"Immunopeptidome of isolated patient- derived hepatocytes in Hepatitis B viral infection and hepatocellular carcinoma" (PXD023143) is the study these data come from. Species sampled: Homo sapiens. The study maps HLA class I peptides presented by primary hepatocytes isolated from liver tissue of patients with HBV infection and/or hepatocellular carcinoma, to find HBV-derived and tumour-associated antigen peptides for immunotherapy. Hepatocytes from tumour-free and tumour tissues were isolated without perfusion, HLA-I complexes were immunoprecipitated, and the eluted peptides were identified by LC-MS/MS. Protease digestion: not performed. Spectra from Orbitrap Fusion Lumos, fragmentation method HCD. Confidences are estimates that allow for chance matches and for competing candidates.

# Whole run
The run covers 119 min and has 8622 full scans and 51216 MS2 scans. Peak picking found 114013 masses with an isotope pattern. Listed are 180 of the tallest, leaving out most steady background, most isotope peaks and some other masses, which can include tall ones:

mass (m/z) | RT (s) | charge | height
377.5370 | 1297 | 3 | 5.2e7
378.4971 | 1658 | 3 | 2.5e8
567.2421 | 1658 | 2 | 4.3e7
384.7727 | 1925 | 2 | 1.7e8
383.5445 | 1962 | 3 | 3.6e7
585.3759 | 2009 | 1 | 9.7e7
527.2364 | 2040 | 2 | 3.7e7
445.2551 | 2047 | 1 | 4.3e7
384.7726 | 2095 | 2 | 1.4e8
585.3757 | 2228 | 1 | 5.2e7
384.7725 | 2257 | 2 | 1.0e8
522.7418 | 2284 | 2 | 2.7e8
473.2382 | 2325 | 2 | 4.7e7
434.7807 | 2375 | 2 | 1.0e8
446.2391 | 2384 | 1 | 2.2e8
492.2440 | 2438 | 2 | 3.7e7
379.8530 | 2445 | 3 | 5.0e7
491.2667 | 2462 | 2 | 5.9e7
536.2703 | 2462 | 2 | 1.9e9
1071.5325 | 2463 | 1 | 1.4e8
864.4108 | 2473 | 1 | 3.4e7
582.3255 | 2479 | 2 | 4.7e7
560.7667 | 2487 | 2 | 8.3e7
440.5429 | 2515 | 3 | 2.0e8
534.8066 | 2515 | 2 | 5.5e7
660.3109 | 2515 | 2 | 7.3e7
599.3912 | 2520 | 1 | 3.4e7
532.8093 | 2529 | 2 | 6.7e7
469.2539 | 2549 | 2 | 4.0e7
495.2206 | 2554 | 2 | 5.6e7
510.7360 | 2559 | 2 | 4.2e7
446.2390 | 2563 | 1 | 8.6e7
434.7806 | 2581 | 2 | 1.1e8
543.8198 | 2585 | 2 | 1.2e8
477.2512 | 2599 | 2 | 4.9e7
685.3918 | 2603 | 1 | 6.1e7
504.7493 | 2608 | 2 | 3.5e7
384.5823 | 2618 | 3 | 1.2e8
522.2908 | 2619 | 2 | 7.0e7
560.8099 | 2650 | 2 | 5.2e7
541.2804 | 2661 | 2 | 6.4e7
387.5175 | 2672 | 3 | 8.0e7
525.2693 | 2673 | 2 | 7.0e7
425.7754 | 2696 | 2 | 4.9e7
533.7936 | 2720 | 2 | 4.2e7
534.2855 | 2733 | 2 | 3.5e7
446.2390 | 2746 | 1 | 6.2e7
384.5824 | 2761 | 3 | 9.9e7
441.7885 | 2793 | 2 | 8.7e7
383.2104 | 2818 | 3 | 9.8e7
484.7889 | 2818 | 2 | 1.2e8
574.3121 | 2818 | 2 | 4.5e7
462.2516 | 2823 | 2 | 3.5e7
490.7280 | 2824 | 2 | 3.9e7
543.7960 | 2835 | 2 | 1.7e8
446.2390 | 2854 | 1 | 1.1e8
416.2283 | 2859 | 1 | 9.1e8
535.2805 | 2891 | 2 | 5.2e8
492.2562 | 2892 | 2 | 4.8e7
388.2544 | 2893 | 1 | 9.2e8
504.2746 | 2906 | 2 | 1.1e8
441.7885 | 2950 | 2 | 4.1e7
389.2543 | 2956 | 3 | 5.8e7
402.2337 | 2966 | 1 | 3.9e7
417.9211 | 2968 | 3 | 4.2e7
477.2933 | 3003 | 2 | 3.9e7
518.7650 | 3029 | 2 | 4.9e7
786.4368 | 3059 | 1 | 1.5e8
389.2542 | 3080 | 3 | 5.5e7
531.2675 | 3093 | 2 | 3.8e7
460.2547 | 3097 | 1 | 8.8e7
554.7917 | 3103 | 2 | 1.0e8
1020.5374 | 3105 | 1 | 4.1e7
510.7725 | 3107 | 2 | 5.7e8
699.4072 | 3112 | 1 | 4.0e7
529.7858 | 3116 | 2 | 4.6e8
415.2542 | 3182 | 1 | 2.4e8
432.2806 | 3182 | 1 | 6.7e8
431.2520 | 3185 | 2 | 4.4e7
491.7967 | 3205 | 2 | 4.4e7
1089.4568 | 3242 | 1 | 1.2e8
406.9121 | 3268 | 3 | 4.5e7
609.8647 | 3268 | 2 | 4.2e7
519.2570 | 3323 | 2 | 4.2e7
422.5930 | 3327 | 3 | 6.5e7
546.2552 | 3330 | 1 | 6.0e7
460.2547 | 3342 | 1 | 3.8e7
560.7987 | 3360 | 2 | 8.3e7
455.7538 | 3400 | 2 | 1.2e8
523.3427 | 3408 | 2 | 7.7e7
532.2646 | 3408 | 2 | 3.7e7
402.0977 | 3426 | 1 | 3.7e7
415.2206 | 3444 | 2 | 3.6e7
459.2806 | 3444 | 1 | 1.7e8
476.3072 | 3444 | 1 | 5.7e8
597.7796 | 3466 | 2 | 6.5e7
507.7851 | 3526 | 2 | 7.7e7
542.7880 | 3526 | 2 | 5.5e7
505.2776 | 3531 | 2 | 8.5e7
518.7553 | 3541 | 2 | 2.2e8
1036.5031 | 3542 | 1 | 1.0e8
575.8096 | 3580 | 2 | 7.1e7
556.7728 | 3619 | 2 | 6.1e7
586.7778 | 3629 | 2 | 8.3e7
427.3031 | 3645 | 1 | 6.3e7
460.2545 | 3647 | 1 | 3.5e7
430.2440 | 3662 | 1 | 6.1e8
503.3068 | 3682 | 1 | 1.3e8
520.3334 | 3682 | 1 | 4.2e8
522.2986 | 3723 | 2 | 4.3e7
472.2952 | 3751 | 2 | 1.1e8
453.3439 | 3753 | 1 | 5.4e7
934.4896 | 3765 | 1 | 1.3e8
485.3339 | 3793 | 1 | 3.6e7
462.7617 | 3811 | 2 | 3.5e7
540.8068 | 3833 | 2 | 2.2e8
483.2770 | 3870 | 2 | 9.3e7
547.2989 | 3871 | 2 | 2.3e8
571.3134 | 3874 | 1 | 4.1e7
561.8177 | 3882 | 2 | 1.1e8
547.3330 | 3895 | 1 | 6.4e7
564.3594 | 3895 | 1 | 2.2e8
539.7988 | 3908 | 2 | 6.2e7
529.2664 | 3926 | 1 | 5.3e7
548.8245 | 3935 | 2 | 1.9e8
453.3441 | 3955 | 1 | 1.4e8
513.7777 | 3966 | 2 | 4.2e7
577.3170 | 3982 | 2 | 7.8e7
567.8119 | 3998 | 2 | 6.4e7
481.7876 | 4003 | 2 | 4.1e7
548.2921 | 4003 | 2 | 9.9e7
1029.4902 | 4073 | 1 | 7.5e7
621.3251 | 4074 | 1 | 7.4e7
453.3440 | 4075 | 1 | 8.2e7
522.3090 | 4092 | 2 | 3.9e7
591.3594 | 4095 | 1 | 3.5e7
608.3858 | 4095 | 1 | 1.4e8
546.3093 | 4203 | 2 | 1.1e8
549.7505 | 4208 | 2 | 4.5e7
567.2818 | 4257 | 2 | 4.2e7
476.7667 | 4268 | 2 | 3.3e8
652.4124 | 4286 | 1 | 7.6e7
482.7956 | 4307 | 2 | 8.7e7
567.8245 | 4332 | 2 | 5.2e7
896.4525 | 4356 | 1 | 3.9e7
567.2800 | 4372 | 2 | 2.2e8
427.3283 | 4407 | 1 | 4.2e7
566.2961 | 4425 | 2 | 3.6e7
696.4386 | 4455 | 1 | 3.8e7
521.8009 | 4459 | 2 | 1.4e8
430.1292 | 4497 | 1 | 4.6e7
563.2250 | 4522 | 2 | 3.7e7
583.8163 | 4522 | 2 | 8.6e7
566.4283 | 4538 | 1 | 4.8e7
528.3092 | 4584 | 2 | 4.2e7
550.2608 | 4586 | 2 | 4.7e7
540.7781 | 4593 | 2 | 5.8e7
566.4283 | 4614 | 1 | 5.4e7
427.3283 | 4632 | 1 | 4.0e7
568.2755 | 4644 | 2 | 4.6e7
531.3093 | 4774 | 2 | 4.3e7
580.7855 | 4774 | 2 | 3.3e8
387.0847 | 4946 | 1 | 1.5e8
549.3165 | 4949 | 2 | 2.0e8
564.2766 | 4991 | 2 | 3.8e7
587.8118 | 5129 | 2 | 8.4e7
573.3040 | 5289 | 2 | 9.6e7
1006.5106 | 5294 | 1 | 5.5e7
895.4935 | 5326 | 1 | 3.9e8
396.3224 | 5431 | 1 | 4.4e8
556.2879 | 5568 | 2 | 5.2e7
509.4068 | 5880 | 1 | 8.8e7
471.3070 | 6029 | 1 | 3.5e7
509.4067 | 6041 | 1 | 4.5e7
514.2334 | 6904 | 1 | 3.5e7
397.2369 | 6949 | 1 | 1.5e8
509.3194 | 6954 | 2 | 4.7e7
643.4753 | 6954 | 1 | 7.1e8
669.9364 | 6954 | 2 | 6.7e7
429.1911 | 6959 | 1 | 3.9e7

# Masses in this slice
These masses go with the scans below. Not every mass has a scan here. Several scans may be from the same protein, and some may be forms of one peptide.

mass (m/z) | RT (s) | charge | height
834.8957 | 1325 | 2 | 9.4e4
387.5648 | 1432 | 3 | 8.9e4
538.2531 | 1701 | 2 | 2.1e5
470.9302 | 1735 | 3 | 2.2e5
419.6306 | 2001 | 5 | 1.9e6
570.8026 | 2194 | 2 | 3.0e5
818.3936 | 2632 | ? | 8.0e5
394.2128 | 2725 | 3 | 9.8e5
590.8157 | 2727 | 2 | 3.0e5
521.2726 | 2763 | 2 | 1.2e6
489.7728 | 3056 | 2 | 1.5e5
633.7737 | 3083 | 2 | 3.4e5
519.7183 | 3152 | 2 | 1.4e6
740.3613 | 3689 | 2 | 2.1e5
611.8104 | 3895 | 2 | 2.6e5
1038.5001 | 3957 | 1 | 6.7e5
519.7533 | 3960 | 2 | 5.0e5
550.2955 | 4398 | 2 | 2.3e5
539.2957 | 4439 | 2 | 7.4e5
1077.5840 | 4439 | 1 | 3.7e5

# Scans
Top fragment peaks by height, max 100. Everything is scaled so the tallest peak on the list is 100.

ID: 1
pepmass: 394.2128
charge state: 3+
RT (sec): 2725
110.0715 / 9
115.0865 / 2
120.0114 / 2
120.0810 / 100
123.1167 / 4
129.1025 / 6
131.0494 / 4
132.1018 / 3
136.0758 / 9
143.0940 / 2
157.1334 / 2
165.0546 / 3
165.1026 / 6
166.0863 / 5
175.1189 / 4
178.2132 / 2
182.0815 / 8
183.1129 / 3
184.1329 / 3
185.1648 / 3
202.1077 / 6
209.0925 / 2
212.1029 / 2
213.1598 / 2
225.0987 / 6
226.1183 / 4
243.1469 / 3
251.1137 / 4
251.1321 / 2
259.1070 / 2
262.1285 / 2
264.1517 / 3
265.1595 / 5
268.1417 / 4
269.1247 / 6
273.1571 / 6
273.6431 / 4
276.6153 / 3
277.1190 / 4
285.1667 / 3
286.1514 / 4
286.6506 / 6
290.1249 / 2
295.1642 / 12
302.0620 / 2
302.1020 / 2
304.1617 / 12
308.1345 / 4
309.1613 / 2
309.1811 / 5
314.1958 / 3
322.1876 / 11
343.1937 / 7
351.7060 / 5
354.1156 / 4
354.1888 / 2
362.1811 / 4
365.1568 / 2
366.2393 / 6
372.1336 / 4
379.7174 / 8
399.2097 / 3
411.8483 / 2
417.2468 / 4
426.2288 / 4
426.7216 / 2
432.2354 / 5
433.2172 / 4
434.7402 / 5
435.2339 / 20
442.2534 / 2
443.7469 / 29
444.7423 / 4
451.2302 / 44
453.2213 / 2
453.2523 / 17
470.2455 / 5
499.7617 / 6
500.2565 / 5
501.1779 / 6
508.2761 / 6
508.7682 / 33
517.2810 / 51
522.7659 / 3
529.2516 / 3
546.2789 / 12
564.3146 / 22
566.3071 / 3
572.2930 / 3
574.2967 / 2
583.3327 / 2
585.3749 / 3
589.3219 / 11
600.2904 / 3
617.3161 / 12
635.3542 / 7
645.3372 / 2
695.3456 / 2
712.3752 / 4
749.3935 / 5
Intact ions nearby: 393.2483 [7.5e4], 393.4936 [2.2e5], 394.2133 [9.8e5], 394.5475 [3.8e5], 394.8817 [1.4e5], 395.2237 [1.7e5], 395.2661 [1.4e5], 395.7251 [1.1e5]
What each peak is:
166.09,y1 +F
322.19,y2 +R
451.23,y3 +E
226.12,y3++
564.31,y4 +I
635.35,y5 +A
749.39,y6 +N
453.25,y7++ +R
517.28,y8++ +Q
432.24,b3 +FQR
546.28,b4 +N
273.64,b4++
617.32,b5 +A
309.16,b5++
508.28,b8++ +IER
433.22,y3-H2O
444.74,y7-NH3++
508.77,y8-NH3++
259.11,b2-NH3
529.25,b4-NH3
600.29,b5-NH3
499.76,b8-NH3++
589.32,a5
268.14,internal ER-H2O
285.17,internal QR
286.15,internal ER
399.21,internal QRN
470.25,internal QRNA
120.08,imm F
Suggested sequence: FQRNAIERF (0.99)

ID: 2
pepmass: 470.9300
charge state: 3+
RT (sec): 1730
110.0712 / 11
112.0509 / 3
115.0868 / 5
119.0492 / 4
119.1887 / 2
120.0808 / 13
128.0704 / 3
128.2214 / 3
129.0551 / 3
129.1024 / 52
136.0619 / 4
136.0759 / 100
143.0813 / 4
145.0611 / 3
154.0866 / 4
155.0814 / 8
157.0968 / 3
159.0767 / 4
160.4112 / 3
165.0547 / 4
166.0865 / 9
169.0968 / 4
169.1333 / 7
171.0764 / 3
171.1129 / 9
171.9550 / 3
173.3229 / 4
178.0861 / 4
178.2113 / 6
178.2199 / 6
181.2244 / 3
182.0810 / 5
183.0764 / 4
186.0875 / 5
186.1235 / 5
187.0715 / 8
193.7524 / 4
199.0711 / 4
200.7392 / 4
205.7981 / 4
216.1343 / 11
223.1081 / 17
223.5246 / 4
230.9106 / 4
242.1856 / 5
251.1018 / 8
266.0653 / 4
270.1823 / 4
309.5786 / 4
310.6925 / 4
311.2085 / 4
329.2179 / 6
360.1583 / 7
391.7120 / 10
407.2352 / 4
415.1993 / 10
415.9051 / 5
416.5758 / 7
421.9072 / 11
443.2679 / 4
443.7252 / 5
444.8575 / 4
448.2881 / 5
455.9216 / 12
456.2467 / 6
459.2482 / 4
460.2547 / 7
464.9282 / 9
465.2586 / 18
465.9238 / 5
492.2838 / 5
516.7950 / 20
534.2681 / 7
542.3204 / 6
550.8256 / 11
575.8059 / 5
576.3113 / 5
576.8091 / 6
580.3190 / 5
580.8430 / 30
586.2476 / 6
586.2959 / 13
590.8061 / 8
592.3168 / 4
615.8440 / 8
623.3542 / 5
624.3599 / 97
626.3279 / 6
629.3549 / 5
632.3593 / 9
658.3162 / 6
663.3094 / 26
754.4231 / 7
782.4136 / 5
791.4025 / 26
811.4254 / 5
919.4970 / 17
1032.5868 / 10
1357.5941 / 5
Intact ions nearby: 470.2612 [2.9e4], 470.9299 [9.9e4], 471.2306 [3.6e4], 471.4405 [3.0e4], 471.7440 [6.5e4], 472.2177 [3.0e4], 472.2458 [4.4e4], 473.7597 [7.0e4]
What each peak is:
166.09,y1 +F
534.27,y4 +RPD
663.31,y5 +E
791.40,y6 +K
919.50,y7 +K
460.25,y7++
1032.59,y8 +L
516.80,y8++
580.84,y9++ +K
624.36,y10++ +S
416.58,y10+++
251.10,b2 +YS
492.28,b4 +KL
310.69,b5++ +K
623.35,b10++
360.16,y3-H2O
615.84,y10-NH3++
223.11,a2
464.93,parent-H2O+++
465.26,parent-NH3+++
216.13,internal SK
242.19,internal KL
311.21,internal SKL-H2O
329.22,internal SKL
120.08,imm F
136.08,imm Y
Suggested sequence: YSKLKKERPDF (0.99)

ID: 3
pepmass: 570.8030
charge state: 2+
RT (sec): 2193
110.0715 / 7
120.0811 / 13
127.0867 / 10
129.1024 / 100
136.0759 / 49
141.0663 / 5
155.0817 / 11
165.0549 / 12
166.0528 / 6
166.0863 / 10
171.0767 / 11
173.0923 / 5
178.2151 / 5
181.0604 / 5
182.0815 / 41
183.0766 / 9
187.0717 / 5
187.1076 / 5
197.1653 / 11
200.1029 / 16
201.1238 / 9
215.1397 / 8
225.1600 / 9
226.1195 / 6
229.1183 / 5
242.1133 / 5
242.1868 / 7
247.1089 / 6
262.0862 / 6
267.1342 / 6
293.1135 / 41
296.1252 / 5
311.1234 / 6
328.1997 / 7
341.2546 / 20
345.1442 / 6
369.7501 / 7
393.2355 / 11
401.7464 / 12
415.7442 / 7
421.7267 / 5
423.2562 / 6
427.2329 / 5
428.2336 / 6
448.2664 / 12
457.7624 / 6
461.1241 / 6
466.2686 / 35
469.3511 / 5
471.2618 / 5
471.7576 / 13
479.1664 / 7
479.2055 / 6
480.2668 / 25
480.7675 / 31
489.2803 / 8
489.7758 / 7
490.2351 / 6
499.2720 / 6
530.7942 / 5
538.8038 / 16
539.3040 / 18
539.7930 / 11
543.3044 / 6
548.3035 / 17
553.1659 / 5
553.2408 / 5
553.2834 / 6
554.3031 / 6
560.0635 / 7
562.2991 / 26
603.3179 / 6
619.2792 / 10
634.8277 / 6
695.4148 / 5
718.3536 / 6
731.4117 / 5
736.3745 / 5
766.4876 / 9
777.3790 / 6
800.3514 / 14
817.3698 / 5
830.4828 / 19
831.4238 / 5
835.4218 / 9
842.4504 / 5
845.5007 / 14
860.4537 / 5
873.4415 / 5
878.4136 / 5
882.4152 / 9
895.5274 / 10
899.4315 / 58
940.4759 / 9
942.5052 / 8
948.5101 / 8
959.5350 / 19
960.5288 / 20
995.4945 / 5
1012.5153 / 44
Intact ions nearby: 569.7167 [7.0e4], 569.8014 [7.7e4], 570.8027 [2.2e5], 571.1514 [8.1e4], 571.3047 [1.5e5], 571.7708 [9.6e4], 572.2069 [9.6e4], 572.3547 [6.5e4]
What each peak is:
182.08,y1 +Y
311.12,y2 +E
800.35,y6
1012.52,y8 +LV
242.19,b2 +KL
341.25,b3 +V
469.35,b4 +K
731.41,b6 +DM[Oxidation]
830.48,b7 +V
415.74,b7++
959.54,b8 +E
480.27,b8++
293.11,y2-H2O
835.42,y7-CH4SO
948.51,y8-CH4SO
225.16,b2-NH3
766.49,b7-CH4SO
895.53,b8-CH4SO
942.51,b8-NH3
471.26,b8-H2O++
471.76,b8-NH3++
538.80,parent-CH4SO++
490.24,internal VKDM[Oxidation]
136.08,imm Y
480.77,b8++ 13C
539.30,parent-CH4SO++ 13C
Suggested sequence: KLVKDM[Oxidation]VEY (0.99)

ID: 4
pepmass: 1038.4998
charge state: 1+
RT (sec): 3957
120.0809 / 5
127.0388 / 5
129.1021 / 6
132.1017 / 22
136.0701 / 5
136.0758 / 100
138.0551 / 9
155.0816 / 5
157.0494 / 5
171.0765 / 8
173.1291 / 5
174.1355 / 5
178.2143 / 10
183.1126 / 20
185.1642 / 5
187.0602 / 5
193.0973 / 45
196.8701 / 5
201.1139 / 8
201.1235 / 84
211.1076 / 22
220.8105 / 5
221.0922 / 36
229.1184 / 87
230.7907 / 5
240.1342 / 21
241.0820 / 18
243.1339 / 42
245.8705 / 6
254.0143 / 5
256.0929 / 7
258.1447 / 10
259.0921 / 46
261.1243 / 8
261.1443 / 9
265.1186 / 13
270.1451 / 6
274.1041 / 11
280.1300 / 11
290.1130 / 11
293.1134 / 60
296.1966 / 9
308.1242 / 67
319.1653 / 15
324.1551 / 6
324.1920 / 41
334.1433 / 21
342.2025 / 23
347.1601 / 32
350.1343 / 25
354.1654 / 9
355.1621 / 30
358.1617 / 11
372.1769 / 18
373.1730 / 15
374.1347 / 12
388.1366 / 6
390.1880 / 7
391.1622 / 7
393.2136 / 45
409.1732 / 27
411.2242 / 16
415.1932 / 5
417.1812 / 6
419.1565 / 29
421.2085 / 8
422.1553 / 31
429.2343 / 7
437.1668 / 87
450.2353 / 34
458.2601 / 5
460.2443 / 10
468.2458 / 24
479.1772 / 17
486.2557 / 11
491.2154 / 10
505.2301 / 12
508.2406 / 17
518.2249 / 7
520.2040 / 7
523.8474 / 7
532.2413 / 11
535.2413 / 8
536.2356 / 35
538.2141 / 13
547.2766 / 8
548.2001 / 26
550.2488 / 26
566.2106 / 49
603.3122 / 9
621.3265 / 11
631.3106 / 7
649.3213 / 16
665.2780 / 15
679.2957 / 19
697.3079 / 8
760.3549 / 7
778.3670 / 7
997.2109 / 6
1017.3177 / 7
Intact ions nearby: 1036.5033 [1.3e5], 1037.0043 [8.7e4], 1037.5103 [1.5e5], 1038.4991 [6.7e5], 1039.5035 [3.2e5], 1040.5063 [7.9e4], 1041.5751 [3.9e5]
What each peak is:
132.10,y1 +L
261.14,y2 +E
390.19,y3 +E
697.31,y6 +SGY
229.12,b2 +EV
342.20,b3 +I
429.23,b4 +S
486.26,b5 +G
649.32,b6 +Y
778.37,b7 +E
243.13,y2-H2O
372.18,y3-H2O
535.24,y4-H2O
679.30,y6-H2O
411.22,b4-H2O
468.25,b5-H2O
631.31,b6-H2O
760.35,b7-H2O
201.12,a2
458.26,a5
621.33,a6
240.13,internal ISG-H2O
258.14,internal ISG
290.11,internal SGY-H2O
308.12,internal SGY
350.13,internal GYE
421.21,internal ISGY
422.16,internal YEE
437.17,internal SGYE
479.18,internal GYEE
136.08,imm Y
Suggested sequence: EVISGYEEL (0.99)

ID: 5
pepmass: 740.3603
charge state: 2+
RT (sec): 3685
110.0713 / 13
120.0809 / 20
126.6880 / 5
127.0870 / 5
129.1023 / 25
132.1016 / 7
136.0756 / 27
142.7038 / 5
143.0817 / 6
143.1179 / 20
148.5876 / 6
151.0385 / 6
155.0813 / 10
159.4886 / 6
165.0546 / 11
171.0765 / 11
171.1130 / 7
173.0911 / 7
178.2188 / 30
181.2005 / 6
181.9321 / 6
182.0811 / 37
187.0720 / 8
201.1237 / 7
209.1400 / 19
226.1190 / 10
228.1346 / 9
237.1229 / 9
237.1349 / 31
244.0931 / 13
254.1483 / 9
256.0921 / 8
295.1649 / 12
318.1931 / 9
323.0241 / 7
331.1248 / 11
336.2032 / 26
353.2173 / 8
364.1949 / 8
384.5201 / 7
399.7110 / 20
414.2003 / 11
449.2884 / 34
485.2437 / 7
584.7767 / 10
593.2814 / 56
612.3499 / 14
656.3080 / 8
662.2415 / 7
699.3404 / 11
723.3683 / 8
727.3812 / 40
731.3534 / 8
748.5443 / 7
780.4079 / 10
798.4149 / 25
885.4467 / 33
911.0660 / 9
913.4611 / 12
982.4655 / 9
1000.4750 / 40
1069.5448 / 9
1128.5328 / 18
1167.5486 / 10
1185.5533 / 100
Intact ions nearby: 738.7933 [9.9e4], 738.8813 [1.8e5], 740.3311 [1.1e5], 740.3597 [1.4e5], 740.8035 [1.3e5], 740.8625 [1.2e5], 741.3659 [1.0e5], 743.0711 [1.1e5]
What each peak is:
182.08,y1 +Y
295.16,y2 +L
237.13,b2 +HV
336.20,b3 +V
449.29,b4 +I
612.35,b5 +Y
727.38,b6 +D
364.19,b6++
798.41,b7 +A
399.71,b7++
885.45,b8 +S
1000.48,b9 +D
1128.53,b10 +Q
1185.55,b11 +G
593.28,b11++
318.19,b3-H2O
780.41,b7-H2O
982.47,b9-H2O
1167.55,b11-H2O
209.14,a2
731.35,parent-H2O++
143.12,internal GL-CO
171.11,internal GL
187.07,internal DA
244.09,internal DQ
331.12,internal SDQ
414.20,internal DQGL
110.07,imm H
136.08,imm Y
Suggested sequence: HVVIYDASDQGLY (0.99)

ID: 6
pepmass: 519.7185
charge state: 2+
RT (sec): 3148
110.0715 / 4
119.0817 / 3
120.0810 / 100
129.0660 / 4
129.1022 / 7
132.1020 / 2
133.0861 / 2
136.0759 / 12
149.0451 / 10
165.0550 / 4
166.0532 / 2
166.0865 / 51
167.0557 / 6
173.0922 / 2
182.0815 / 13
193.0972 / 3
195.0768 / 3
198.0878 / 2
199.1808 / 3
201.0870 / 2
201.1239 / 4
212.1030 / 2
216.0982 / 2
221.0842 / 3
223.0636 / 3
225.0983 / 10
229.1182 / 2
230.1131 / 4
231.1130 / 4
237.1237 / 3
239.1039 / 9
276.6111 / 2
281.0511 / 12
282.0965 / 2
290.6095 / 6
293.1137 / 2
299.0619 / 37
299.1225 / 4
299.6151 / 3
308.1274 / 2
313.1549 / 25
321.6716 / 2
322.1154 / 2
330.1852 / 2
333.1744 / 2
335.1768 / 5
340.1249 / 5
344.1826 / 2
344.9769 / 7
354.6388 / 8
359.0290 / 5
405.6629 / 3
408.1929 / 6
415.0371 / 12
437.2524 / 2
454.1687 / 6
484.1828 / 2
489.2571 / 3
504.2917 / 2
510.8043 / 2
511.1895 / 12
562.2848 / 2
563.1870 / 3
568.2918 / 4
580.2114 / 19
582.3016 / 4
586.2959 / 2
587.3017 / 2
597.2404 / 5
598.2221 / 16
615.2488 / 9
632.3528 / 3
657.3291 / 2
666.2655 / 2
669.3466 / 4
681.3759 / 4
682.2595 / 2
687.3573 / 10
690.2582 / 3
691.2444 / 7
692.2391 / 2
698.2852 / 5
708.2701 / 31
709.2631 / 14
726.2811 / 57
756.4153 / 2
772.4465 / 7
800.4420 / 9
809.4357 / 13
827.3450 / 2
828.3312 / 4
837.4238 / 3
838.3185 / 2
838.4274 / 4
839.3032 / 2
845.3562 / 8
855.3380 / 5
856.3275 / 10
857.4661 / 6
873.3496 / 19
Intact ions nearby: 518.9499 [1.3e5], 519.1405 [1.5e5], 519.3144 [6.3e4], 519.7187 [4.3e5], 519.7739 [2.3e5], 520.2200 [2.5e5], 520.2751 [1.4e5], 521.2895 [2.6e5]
What each peak is:
166.09,y1 +F
313.15,y2 +F
225.10,b2 +SH
340.12,b3 +D
454.17,b4 +N
511.19,b5 +G
598.22,b6 +S
299.62,b6++
726.28,b7 +Q
873.35,b8 +F
322.12,b3-H2O
580.21,b6-H2O
290.61,b6-H2O++
708.27,b7-H2O
354.64,b7-H2O++
855.34,b8-H2O
856.33,b8-NH3
698.29,a7
845.36,a8
198.09,internal SQ-H2O
216.10,internal SQ
110.07,imm H
120.08,imm F
Suggested sequence: SHDNGSQFF (0.99)

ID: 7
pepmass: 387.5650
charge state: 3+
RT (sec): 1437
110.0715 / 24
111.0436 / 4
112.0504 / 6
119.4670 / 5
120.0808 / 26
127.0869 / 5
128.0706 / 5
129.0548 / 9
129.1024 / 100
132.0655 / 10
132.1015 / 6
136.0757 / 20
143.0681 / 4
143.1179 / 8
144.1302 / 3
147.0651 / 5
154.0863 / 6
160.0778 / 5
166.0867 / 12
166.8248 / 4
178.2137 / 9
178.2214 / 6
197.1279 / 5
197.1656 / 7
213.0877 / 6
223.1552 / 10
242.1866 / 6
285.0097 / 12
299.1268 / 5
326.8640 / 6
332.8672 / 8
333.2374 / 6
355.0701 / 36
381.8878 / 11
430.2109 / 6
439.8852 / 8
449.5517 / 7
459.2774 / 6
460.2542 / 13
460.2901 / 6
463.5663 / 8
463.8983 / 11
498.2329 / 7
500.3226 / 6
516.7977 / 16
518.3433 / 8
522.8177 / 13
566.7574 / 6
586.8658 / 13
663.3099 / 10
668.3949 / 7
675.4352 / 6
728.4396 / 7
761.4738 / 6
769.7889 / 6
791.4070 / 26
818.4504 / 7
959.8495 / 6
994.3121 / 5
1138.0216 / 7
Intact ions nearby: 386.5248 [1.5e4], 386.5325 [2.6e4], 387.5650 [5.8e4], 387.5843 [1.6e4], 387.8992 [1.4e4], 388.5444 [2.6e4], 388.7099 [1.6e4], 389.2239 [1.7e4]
Relative to scan 2, this peptide measures about 250.10 Da lighter. Shared peaks include that scan's y1, y5, y6, y7++ and y8++. Shifted by that mass: scan 2's b4 to 242.19 (b2 here).
What each peak is:
166.09,y1 +F
663.31,y5
791.41,y6 +K
460.25,y7++ +K
516.80,y8++ +L
242.19,b2 +KL
381.89,parent-NH3+++
120.08,imm F
Suggested sequence: KLKKERPDF (0.99)

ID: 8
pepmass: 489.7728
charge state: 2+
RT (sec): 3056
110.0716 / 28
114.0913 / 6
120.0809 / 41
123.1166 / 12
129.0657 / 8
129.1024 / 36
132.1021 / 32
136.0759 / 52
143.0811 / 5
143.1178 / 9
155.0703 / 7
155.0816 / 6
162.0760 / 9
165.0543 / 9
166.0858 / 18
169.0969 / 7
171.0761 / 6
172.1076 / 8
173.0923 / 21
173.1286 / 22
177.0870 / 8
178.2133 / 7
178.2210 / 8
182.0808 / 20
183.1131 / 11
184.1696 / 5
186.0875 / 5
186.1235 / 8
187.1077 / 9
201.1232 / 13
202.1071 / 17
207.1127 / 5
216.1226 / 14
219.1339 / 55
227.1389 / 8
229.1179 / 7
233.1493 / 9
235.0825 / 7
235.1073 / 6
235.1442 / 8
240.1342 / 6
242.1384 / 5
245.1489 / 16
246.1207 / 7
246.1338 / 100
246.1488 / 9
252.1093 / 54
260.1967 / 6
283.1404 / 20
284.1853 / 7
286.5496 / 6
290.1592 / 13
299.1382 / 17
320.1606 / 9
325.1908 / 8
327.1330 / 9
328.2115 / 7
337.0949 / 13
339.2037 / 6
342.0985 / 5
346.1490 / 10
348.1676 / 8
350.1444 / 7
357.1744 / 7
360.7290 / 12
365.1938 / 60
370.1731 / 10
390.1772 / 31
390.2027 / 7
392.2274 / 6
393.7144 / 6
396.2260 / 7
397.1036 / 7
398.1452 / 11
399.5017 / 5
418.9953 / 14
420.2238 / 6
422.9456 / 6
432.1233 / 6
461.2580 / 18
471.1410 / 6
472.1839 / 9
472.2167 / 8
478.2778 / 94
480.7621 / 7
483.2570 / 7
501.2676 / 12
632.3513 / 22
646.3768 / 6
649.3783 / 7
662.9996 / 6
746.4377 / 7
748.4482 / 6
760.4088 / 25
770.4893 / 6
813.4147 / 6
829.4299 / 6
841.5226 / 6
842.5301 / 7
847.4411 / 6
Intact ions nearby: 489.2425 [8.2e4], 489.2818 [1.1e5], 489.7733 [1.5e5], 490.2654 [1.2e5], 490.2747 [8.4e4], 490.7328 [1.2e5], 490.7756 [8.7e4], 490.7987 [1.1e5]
What each peak is:
132.10,y1 +I
219.13,y2 +S
501.27,y5 +PGQ
252.11,b2 +NH
365.19,b3 +I
478.28,b4 +L
632.35,b6 +PG
760.41,b7 +Q
847.44,b8 +S
114.09,y1-H2O
201.12,y2-H2O
483.26,y5-H2O
235.08,b2-NH3
348.17,b3-NH3
829.43,b8-H2O
480.76,parent-H2O++
283.14,internal PGQ
370.17,internal PGQS
396.23,internal LPGQ
110.07,imm H
Suggested sequence: NHILPGQSI (0.99)

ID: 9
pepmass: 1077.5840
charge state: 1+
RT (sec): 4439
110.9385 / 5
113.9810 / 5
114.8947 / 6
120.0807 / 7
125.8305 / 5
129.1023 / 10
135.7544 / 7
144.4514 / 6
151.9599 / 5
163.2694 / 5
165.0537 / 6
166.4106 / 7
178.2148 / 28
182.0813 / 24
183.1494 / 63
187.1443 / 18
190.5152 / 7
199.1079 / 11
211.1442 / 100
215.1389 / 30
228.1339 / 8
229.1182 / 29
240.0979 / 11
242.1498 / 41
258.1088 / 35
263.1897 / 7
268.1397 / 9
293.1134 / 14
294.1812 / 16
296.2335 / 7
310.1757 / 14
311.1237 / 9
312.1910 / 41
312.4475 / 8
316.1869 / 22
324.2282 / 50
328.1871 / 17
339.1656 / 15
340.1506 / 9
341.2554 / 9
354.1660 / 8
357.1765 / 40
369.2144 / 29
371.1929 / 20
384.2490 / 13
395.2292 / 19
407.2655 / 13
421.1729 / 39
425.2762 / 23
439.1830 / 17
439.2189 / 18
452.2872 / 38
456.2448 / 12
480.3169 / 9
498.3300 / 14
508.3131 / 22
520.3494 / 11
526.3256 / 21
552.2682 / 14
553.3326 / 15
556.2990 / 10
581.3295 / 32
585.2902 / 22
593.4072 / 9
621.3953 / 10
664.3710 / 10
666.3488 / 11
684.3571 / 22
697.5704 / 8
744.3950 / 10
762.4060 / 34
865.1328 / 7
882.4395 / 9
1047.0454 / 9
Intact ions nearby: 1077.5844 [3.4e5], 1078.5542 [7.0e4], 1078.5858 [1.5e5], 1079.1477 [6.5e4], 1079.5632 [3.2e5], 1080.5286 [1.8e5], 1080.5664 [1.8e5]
What each peak is:
182.08,y1 +Y
311.12,y2 +E
439.18,y3 +Q
552.27,y4 +I
762.41,y6 +PI
215.14,b2 +TL
316.19,b3 +T
526.33,b5 +PI
293.11,y2-H2O
421.17,y3-H2O
744.40,y6-H2O
395.23,b4-H2O
508.31,b5-H2O
621.40,b6-H2O
187.14,a2
498.33,a5
Suggested sequence: TLTPIIQEY (0.99)

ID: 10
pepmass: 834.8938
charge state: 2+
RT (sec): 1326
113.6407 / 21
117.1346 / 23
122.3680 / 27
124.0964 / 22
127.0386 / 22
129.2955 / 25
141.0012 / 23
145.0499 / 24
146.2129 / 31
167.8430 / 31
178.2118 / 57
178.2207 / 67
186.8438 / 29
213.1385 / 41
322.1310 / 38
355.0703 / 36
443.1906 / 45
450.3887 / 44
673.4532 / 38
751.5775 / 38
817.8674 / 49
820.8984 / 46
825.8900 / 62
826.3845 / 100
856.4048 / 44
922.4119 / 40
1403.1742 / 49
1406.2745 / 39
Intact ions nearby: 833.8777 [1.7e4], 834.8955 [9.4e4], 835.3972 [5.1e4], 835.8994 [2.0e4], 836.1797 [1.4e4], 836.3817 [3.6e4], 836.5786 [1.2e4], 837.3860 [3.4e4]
What each peak is: no assignments
Suggested sequence: unassigned

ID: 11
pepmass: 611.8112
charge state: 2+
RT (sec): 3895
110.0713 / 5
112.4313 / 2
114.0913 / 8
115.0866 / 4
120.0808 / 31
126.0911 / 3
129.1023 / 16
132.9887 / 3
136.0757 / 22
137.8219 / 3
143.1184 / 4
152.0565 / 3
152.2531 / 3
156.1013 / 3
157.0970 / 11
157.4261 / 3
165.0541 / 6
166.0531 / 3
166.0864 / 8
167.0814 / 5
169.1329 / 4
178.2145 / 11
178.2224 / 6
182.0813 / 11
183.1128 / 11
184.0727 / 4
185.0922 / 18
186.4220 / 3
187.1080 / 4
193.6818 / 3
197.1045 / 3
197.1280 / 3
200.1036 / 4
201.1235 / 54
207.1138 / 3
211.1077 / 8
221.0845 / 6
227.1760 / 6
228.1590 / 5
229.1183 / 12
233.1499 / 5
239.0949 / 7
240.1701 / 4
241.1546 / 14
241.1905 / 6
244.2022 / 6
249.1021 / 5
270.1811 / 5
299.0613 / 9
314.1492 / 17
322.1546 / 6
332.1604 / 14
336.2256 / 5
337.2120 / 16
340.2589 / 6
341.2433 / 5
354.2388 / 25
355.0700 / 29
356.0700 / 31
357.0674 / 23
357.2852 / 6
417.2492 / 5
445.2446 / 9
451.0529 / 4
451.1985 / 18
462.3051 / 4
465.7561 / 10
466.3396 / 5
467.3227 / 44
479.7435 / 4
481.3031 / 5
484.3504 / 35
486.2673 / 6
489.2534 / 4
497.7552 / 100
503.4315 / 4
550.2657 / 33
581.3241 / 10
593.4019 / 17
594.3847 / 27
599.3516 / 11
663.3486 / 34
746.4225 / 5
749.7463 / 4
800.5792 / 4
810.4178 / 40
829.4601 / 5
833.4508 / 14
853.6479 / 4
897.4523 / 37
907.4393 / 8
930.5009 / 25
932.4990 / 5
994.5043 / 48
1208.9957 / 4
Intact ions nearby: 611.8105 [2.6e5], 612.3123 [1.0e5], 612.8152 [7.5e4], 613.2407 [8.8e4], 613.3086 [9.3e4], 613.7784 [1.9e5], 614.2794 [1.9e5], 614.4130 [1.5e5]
What each peak is:
166.05,y1 +M[Oxidation]
322.15,y2 +R
451.20,y3 +E
550.27,y4 +V
663.35,y5 +L
810.42,y6 +F
897.45,y7 +S
994.50,y8 +P
497.76,y8++
229.12,b2 +EV
486.27,y4-CH4SO
599.35,y5-CH4SO
746.42,y6-CH4SO
833.45,y7-CH4SO
930.50,y8-CH4SO
465.76,y8-CH4SO++
211.11,b2-H2O
201.12,a2
314.15,internal PSF-H2O
332.16,internal PSF
445.24,internal PSFL
120.08,imm F
Suggested sequence: EVPSFLVERM[Oxidation] (0.99)

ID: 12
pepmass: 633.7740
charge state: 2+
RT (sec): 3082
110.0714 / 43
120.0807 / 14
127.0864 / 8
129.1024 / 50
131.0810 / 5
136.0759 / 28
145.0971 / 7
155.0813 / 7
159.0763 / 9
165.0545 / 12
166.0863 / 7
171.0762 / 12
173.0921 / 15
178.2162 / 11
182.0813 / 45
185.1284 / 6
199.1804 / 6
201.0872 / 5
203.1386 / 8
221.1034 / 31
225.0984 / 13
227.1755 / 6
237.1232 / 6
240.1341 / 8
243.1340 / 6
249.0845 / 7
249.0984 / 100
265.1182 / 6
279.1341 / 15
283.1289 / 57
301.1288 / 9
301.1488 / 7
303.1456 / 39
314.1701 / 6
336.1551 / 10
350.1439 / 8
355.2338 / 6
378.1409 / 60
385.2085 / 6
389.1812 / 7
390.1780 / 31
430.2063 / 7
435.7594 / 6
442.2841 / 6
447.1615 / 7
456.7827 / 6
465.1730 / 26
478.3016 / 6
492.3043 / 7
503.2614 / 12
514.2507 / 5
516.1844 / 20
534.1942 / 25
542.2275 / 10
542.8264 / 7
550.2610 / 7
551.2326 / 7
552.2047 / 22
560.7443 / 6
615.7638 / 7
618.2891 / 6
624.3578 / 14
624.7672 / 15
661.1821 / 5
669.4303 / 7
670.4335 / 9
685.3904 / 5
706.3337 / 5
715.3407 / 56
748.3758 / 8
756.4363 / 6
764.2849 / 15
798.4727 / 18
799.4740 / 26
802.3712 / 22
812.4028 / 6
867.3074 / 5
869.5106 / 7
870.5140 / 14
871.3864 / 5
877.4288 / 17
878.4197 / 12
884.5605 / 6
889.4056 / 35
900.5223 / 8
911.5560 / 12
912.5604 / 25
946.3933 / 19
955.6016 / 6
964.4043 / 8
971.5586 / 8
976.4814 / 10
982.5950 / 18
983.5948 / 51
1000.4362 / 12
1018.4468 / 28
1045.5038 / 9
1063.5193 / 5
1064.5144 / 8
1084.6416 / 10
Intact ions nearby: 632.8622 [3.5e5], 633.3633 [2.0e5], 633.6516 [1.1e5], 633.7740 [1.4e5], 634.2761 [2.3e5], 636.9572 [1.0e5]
What each peak is:
166.09,y1 +F
303.15,y2 +H
390.18,y3 +S
503.26,y4 +I
618.29,y5 +D
715.34,y6 +P
802.37,y7 +S
889.41,y8 +S
1018.45,y9 +E
249.10,b2 +[Gln->pyro-Glu]-QH
378.14,b3 +E
465.17,b4 +S
552.20,b5 +S
764.28,b7 +PD
964.40,b9 +IS
551.23,b10++ +H
871.39,y8-H2O
1000.44,y9-H2O
447.16,b4-H2O
534.19,b5-H2O
946.39,b9-H2O
542.23,b10-H2O++
221.10,a2
350.14,a3
624.77,parent-H2O++
225.10,internal SH
550.26,internal PDISH
110.07,imm H
120.08,imm F
Suggested sequence: [Gln->pyro-Glu]-QHESSPDISHF (0.99)
Probable co-eluting peptide: KVKLEAEIATY/2 at m/z 632.86, with y1 182.08, y2 283.13, b6 669.43, b7 798.47, b8 911.56, b9 982.60

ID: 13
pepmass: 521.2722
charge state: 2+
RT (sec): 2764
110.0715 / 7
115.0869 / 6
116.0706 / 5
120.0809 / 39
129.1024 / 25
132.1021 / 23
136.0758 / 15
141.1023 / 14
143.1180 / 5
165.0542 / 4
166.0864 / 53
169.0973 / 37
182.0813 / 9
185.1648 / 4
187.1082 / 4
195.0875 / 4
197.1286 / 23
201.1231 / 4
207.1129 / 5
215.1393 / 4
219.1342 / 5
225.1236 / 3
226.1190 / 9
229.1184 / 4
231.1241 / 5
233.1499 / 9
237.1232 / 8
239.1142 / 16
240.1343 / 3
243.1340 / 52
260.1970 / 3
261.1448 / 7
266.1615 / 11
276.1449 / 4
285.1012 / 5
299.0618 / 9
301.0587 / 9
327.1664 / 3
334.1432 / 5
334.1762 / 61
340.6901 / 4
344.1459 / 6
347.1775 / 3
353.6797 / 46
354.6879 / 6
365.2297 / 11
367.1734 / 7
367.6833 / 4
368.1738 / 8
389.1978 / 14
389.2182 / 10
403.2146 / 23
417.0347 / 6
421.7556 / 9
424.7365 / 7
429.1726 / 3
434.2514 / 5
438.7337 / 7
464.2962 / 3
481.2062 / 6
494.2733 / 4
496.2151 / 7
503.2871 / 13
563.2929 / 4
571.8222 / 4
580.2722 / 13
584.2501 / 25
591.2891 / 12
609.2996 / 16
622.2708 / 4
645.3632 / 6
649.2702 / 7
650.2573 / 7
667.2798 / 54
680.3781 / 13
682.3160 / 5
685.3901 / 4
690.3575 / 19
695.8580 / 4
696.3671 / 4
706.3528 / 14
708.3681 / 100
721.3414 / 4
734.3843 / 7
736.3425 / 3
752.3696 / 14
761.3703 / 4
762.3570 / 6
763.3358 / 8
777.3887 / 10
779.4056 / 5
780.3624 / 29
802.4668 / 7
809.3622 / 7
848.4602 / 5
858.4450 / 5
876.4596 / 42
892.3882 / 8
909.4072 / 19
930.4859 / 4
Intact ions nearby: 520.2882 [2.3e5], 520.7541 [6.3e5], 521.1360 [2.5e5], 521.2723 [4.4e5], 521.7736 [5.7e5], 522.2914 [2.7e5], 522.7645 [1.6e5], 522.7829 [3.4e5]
What each peak is:
166.09,y1 +F
237.12,y2 +A
334.18,y3 +P
266.16,b2 +KH
365.23,b3 +V
494.27,b4 +E
609.30,b5 +D
708.37,b6 +V
354.69,b6++
403.21,b7++ +P
876.46,b8 +A
438.73,b8++
591.29,b5-H2O
690.36,b6-H2O
858.45,b8-H2O
680.38,a6
848.46,a8
344.15,internal VED
481.21,internal HVED
110.07,imm H
120.08,imm F
Suggested sequence: KHVEDVPAF (0.99)
Probable co-eluting peptide: THQENGIEI/2 at m/z 520.75, with y1 132.10, b2 239.11, y2 261.14, b3 367.17, b4 496.22, b6 667.28, b7 780.36, b8 909.41

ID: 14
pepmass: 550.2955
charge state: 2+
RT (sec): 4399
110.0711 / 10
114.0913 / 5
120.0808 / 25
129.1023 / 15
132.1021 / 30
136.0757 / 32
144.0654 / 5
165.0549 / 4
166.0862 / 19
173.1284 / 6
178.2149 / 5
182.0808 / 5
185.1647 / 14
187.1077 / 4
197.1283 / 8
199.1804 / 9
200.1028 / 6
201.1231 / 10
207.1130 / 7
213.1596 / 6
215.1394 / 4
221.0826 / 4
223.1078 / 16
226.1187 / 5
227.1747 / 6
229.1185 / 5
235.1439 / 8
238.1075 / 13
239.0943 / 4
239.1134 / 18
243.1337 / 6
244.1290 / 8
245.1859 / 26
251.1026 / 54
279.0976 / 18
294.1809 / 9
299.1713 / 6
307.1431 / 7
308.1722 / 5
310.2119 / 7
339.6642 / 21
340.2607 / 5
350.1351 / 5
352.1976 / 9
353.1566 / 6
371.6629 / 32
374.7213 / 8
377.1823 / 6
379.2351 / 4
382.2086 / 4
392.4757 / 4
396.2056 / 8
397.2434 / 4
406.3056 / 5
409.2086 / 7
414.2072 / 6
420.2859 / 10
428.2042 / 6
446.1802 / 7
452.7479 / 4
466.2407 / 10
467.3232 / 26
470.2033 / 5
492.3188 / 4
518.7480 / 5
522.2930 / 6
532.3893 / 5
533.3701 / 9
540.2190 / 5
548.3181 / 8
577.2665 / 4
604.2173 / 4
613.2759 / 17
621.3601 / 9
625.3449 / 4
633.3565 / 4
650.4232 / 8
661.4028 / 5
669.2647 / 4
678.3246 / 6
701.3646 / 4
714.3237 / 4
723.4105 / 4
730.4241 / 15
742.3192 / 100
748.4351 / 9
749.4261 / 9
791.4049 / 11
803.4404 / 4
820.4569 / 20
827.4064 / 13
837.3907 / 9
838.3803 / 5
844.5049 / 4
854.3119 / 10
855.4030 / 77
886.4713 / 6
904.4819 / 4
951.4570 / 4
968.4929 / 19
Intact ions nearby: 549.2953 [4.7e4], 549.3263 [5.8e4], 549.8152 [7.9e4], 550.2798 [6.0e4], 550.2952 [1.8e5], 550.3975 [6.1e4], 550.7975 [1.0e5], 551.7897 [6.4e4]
What each peak is:
132.10,y1 +I
245.19,y2 +L
239.11,b2 +TH
353.16,b3 +N
466.24,b4 +L
613.28,b5 +M[Oxidation]
307.14,b5++
742.32,b6 +E
371.66,b6++
855.40,b7 +L
428.20,b7++
968.49,b8 +L
114.09,y1-H2O
227.17,y2-H2O
340.26,y3-H2O
678.32,b6-CH4SO
791.40,b7-CH4SO
837.39,b7-H2O
838.38,b7-NH3
904.48,b8-CH4SO
951.46,b8-NH3
714.32,a6
827.41,a7
110.07,imm H
Suggested sequence: THNLM[Oxidation]ELLI (0.90); KTHMDEILL (0.05)
More than one peptide fits the precursor and some of the fragments.

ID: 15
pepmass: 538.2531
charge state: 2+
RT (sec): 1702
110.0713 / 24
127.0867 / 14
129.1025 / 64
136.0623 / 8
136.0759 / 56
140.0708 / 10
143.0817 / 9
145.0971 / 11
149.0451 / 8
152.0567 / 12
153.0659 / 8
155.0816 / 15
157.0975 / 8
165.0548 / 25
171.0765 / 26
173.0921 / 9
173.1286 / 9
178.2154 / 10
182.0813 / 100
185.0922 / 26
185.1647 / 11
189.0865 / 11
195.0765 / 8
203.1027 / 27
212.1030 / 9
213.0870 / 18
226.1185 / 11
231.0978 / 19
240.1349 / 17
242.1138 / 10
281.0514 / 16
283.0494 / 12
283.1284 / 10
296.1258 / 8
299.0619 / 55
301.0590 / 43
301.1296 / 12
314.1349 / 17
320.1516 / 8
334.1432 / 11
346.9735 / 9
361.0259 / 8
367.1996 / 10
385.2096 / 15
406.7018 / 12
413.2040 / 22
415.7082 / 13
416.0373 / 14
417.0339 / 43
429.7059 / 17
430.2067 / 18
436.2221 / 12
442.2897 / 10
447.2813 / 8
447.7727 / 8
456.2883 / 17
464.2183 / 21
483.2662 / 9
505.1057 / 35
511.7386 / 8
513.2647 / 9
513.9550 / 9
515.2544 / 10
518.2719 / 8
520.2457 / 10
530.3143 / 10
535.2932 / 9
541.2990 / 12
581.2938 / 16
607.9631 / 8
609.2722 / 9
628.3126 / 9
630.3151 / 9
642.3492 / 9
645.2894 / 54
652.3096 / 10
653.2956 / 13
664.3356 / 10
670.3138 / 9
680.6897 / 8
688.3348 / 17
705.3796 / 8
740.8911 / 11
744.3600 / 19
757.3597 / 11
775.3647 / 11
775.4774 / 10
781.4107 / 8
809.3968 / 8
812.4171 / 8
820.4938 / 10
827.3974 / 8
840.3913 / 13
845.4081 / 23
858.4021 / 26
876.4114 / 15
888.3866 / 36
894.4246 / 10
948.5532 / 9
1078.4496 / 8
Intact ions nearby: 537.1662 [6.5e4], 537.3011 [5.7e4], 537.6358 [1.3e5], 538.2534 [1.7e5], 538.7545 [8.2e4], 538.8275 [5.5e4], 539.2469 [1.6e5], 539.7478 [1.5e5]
What each peak is:
182.08,y1 +Y
283.13,y2 +T
645.29,y5 +KM[Oxidation]S
744.36,y6 +V
845.41,y7 +T
231.10,b2 +ET
894.42,b8
581.29,y5-CH4SO
781.41,y7-CH4SO
827.40,y7-H2O
213.09,b2-H2O
314.13,b3-H2O
413.20,b4-H2O
541.30,b5-H2O
642.35,b6-CH4SO
688.33,b6-H2O
775.36,b7-H2O
876.41,b8-H2O
203.10,a2
464.22,internal KM[Oxidation]ST
136.08,imm Y
Suggested sequence: ETTVKM[Oxidation]STY (0.99)

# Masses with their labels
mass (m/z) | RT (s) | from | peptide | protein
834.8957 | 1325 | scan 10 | unassigned | -
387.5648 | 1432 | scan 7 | KLKKERPDF | NDUFA4
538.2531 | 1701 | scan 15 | ETTVKM[Oxidation]STY | ERAP2
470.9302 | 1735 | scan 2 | YSKLKKERPDF | NDUFA4
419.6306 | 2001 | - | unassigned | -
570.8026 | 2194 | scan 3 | KLVKDM[Oxidation]VEY | AFM
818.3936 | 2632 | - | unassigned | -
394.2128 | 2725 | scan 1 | FQRNAIERF | CYFIP1
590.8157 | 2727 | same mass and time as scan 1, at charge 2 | FQRNAIERF | CYFIP1
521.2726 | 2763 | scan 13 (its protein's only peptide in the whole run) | KHVEDVPAF | AZGP1 (rests on one peptide)
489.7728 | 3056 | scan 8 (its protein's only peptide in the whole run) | NHILPGQSI | UBAP2 (rests on one peptide)
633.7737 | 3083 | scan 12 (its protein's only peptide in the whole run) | [Gln->pyro-Glu]-QHESSPDISHF | IL6ST (rests on one peptide)
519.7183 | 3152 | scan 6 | SHDNGSQFF | CWC27
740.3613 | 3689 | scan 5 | HVVIYDASDQGLY | MPST
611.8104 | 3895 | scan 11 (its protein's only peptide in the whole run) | EVPSFLVERM[Oxidation] | MKS1 (rests on one peptide)
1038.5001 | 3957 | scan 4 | EVISGYEEL | CYFIP1
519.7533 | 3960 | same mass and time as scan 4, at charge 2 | EVISGYEEL | CYFIP1
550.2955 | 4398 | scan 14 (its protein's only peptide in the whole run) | THNLM[Oxidation]ELLI | SHPRH (rests on one peptide)
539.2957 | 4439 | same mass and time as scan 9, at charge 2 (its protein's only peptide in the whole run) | TLTPIIQEY | PDCD4 (rests on one peptide)
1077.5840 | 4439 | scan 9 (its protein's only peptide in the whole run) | TLTPIIQEY | PDCD4 (rests on one peptide)

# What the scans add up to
- Scans 1 and 4: 2 peptides of Cytoplasmic FMR1-interacting protein 1 (CYFIP1, Q7L576). These scans cover residues 128-136 and 229-237 of its 1253 residues.
- Scans 2 and 7: 2 peptides of Cytochrome c oxidase subunit NDUFA4 (NDUFA4, O00483). These scans cover residues 71-81 of its 81 residues.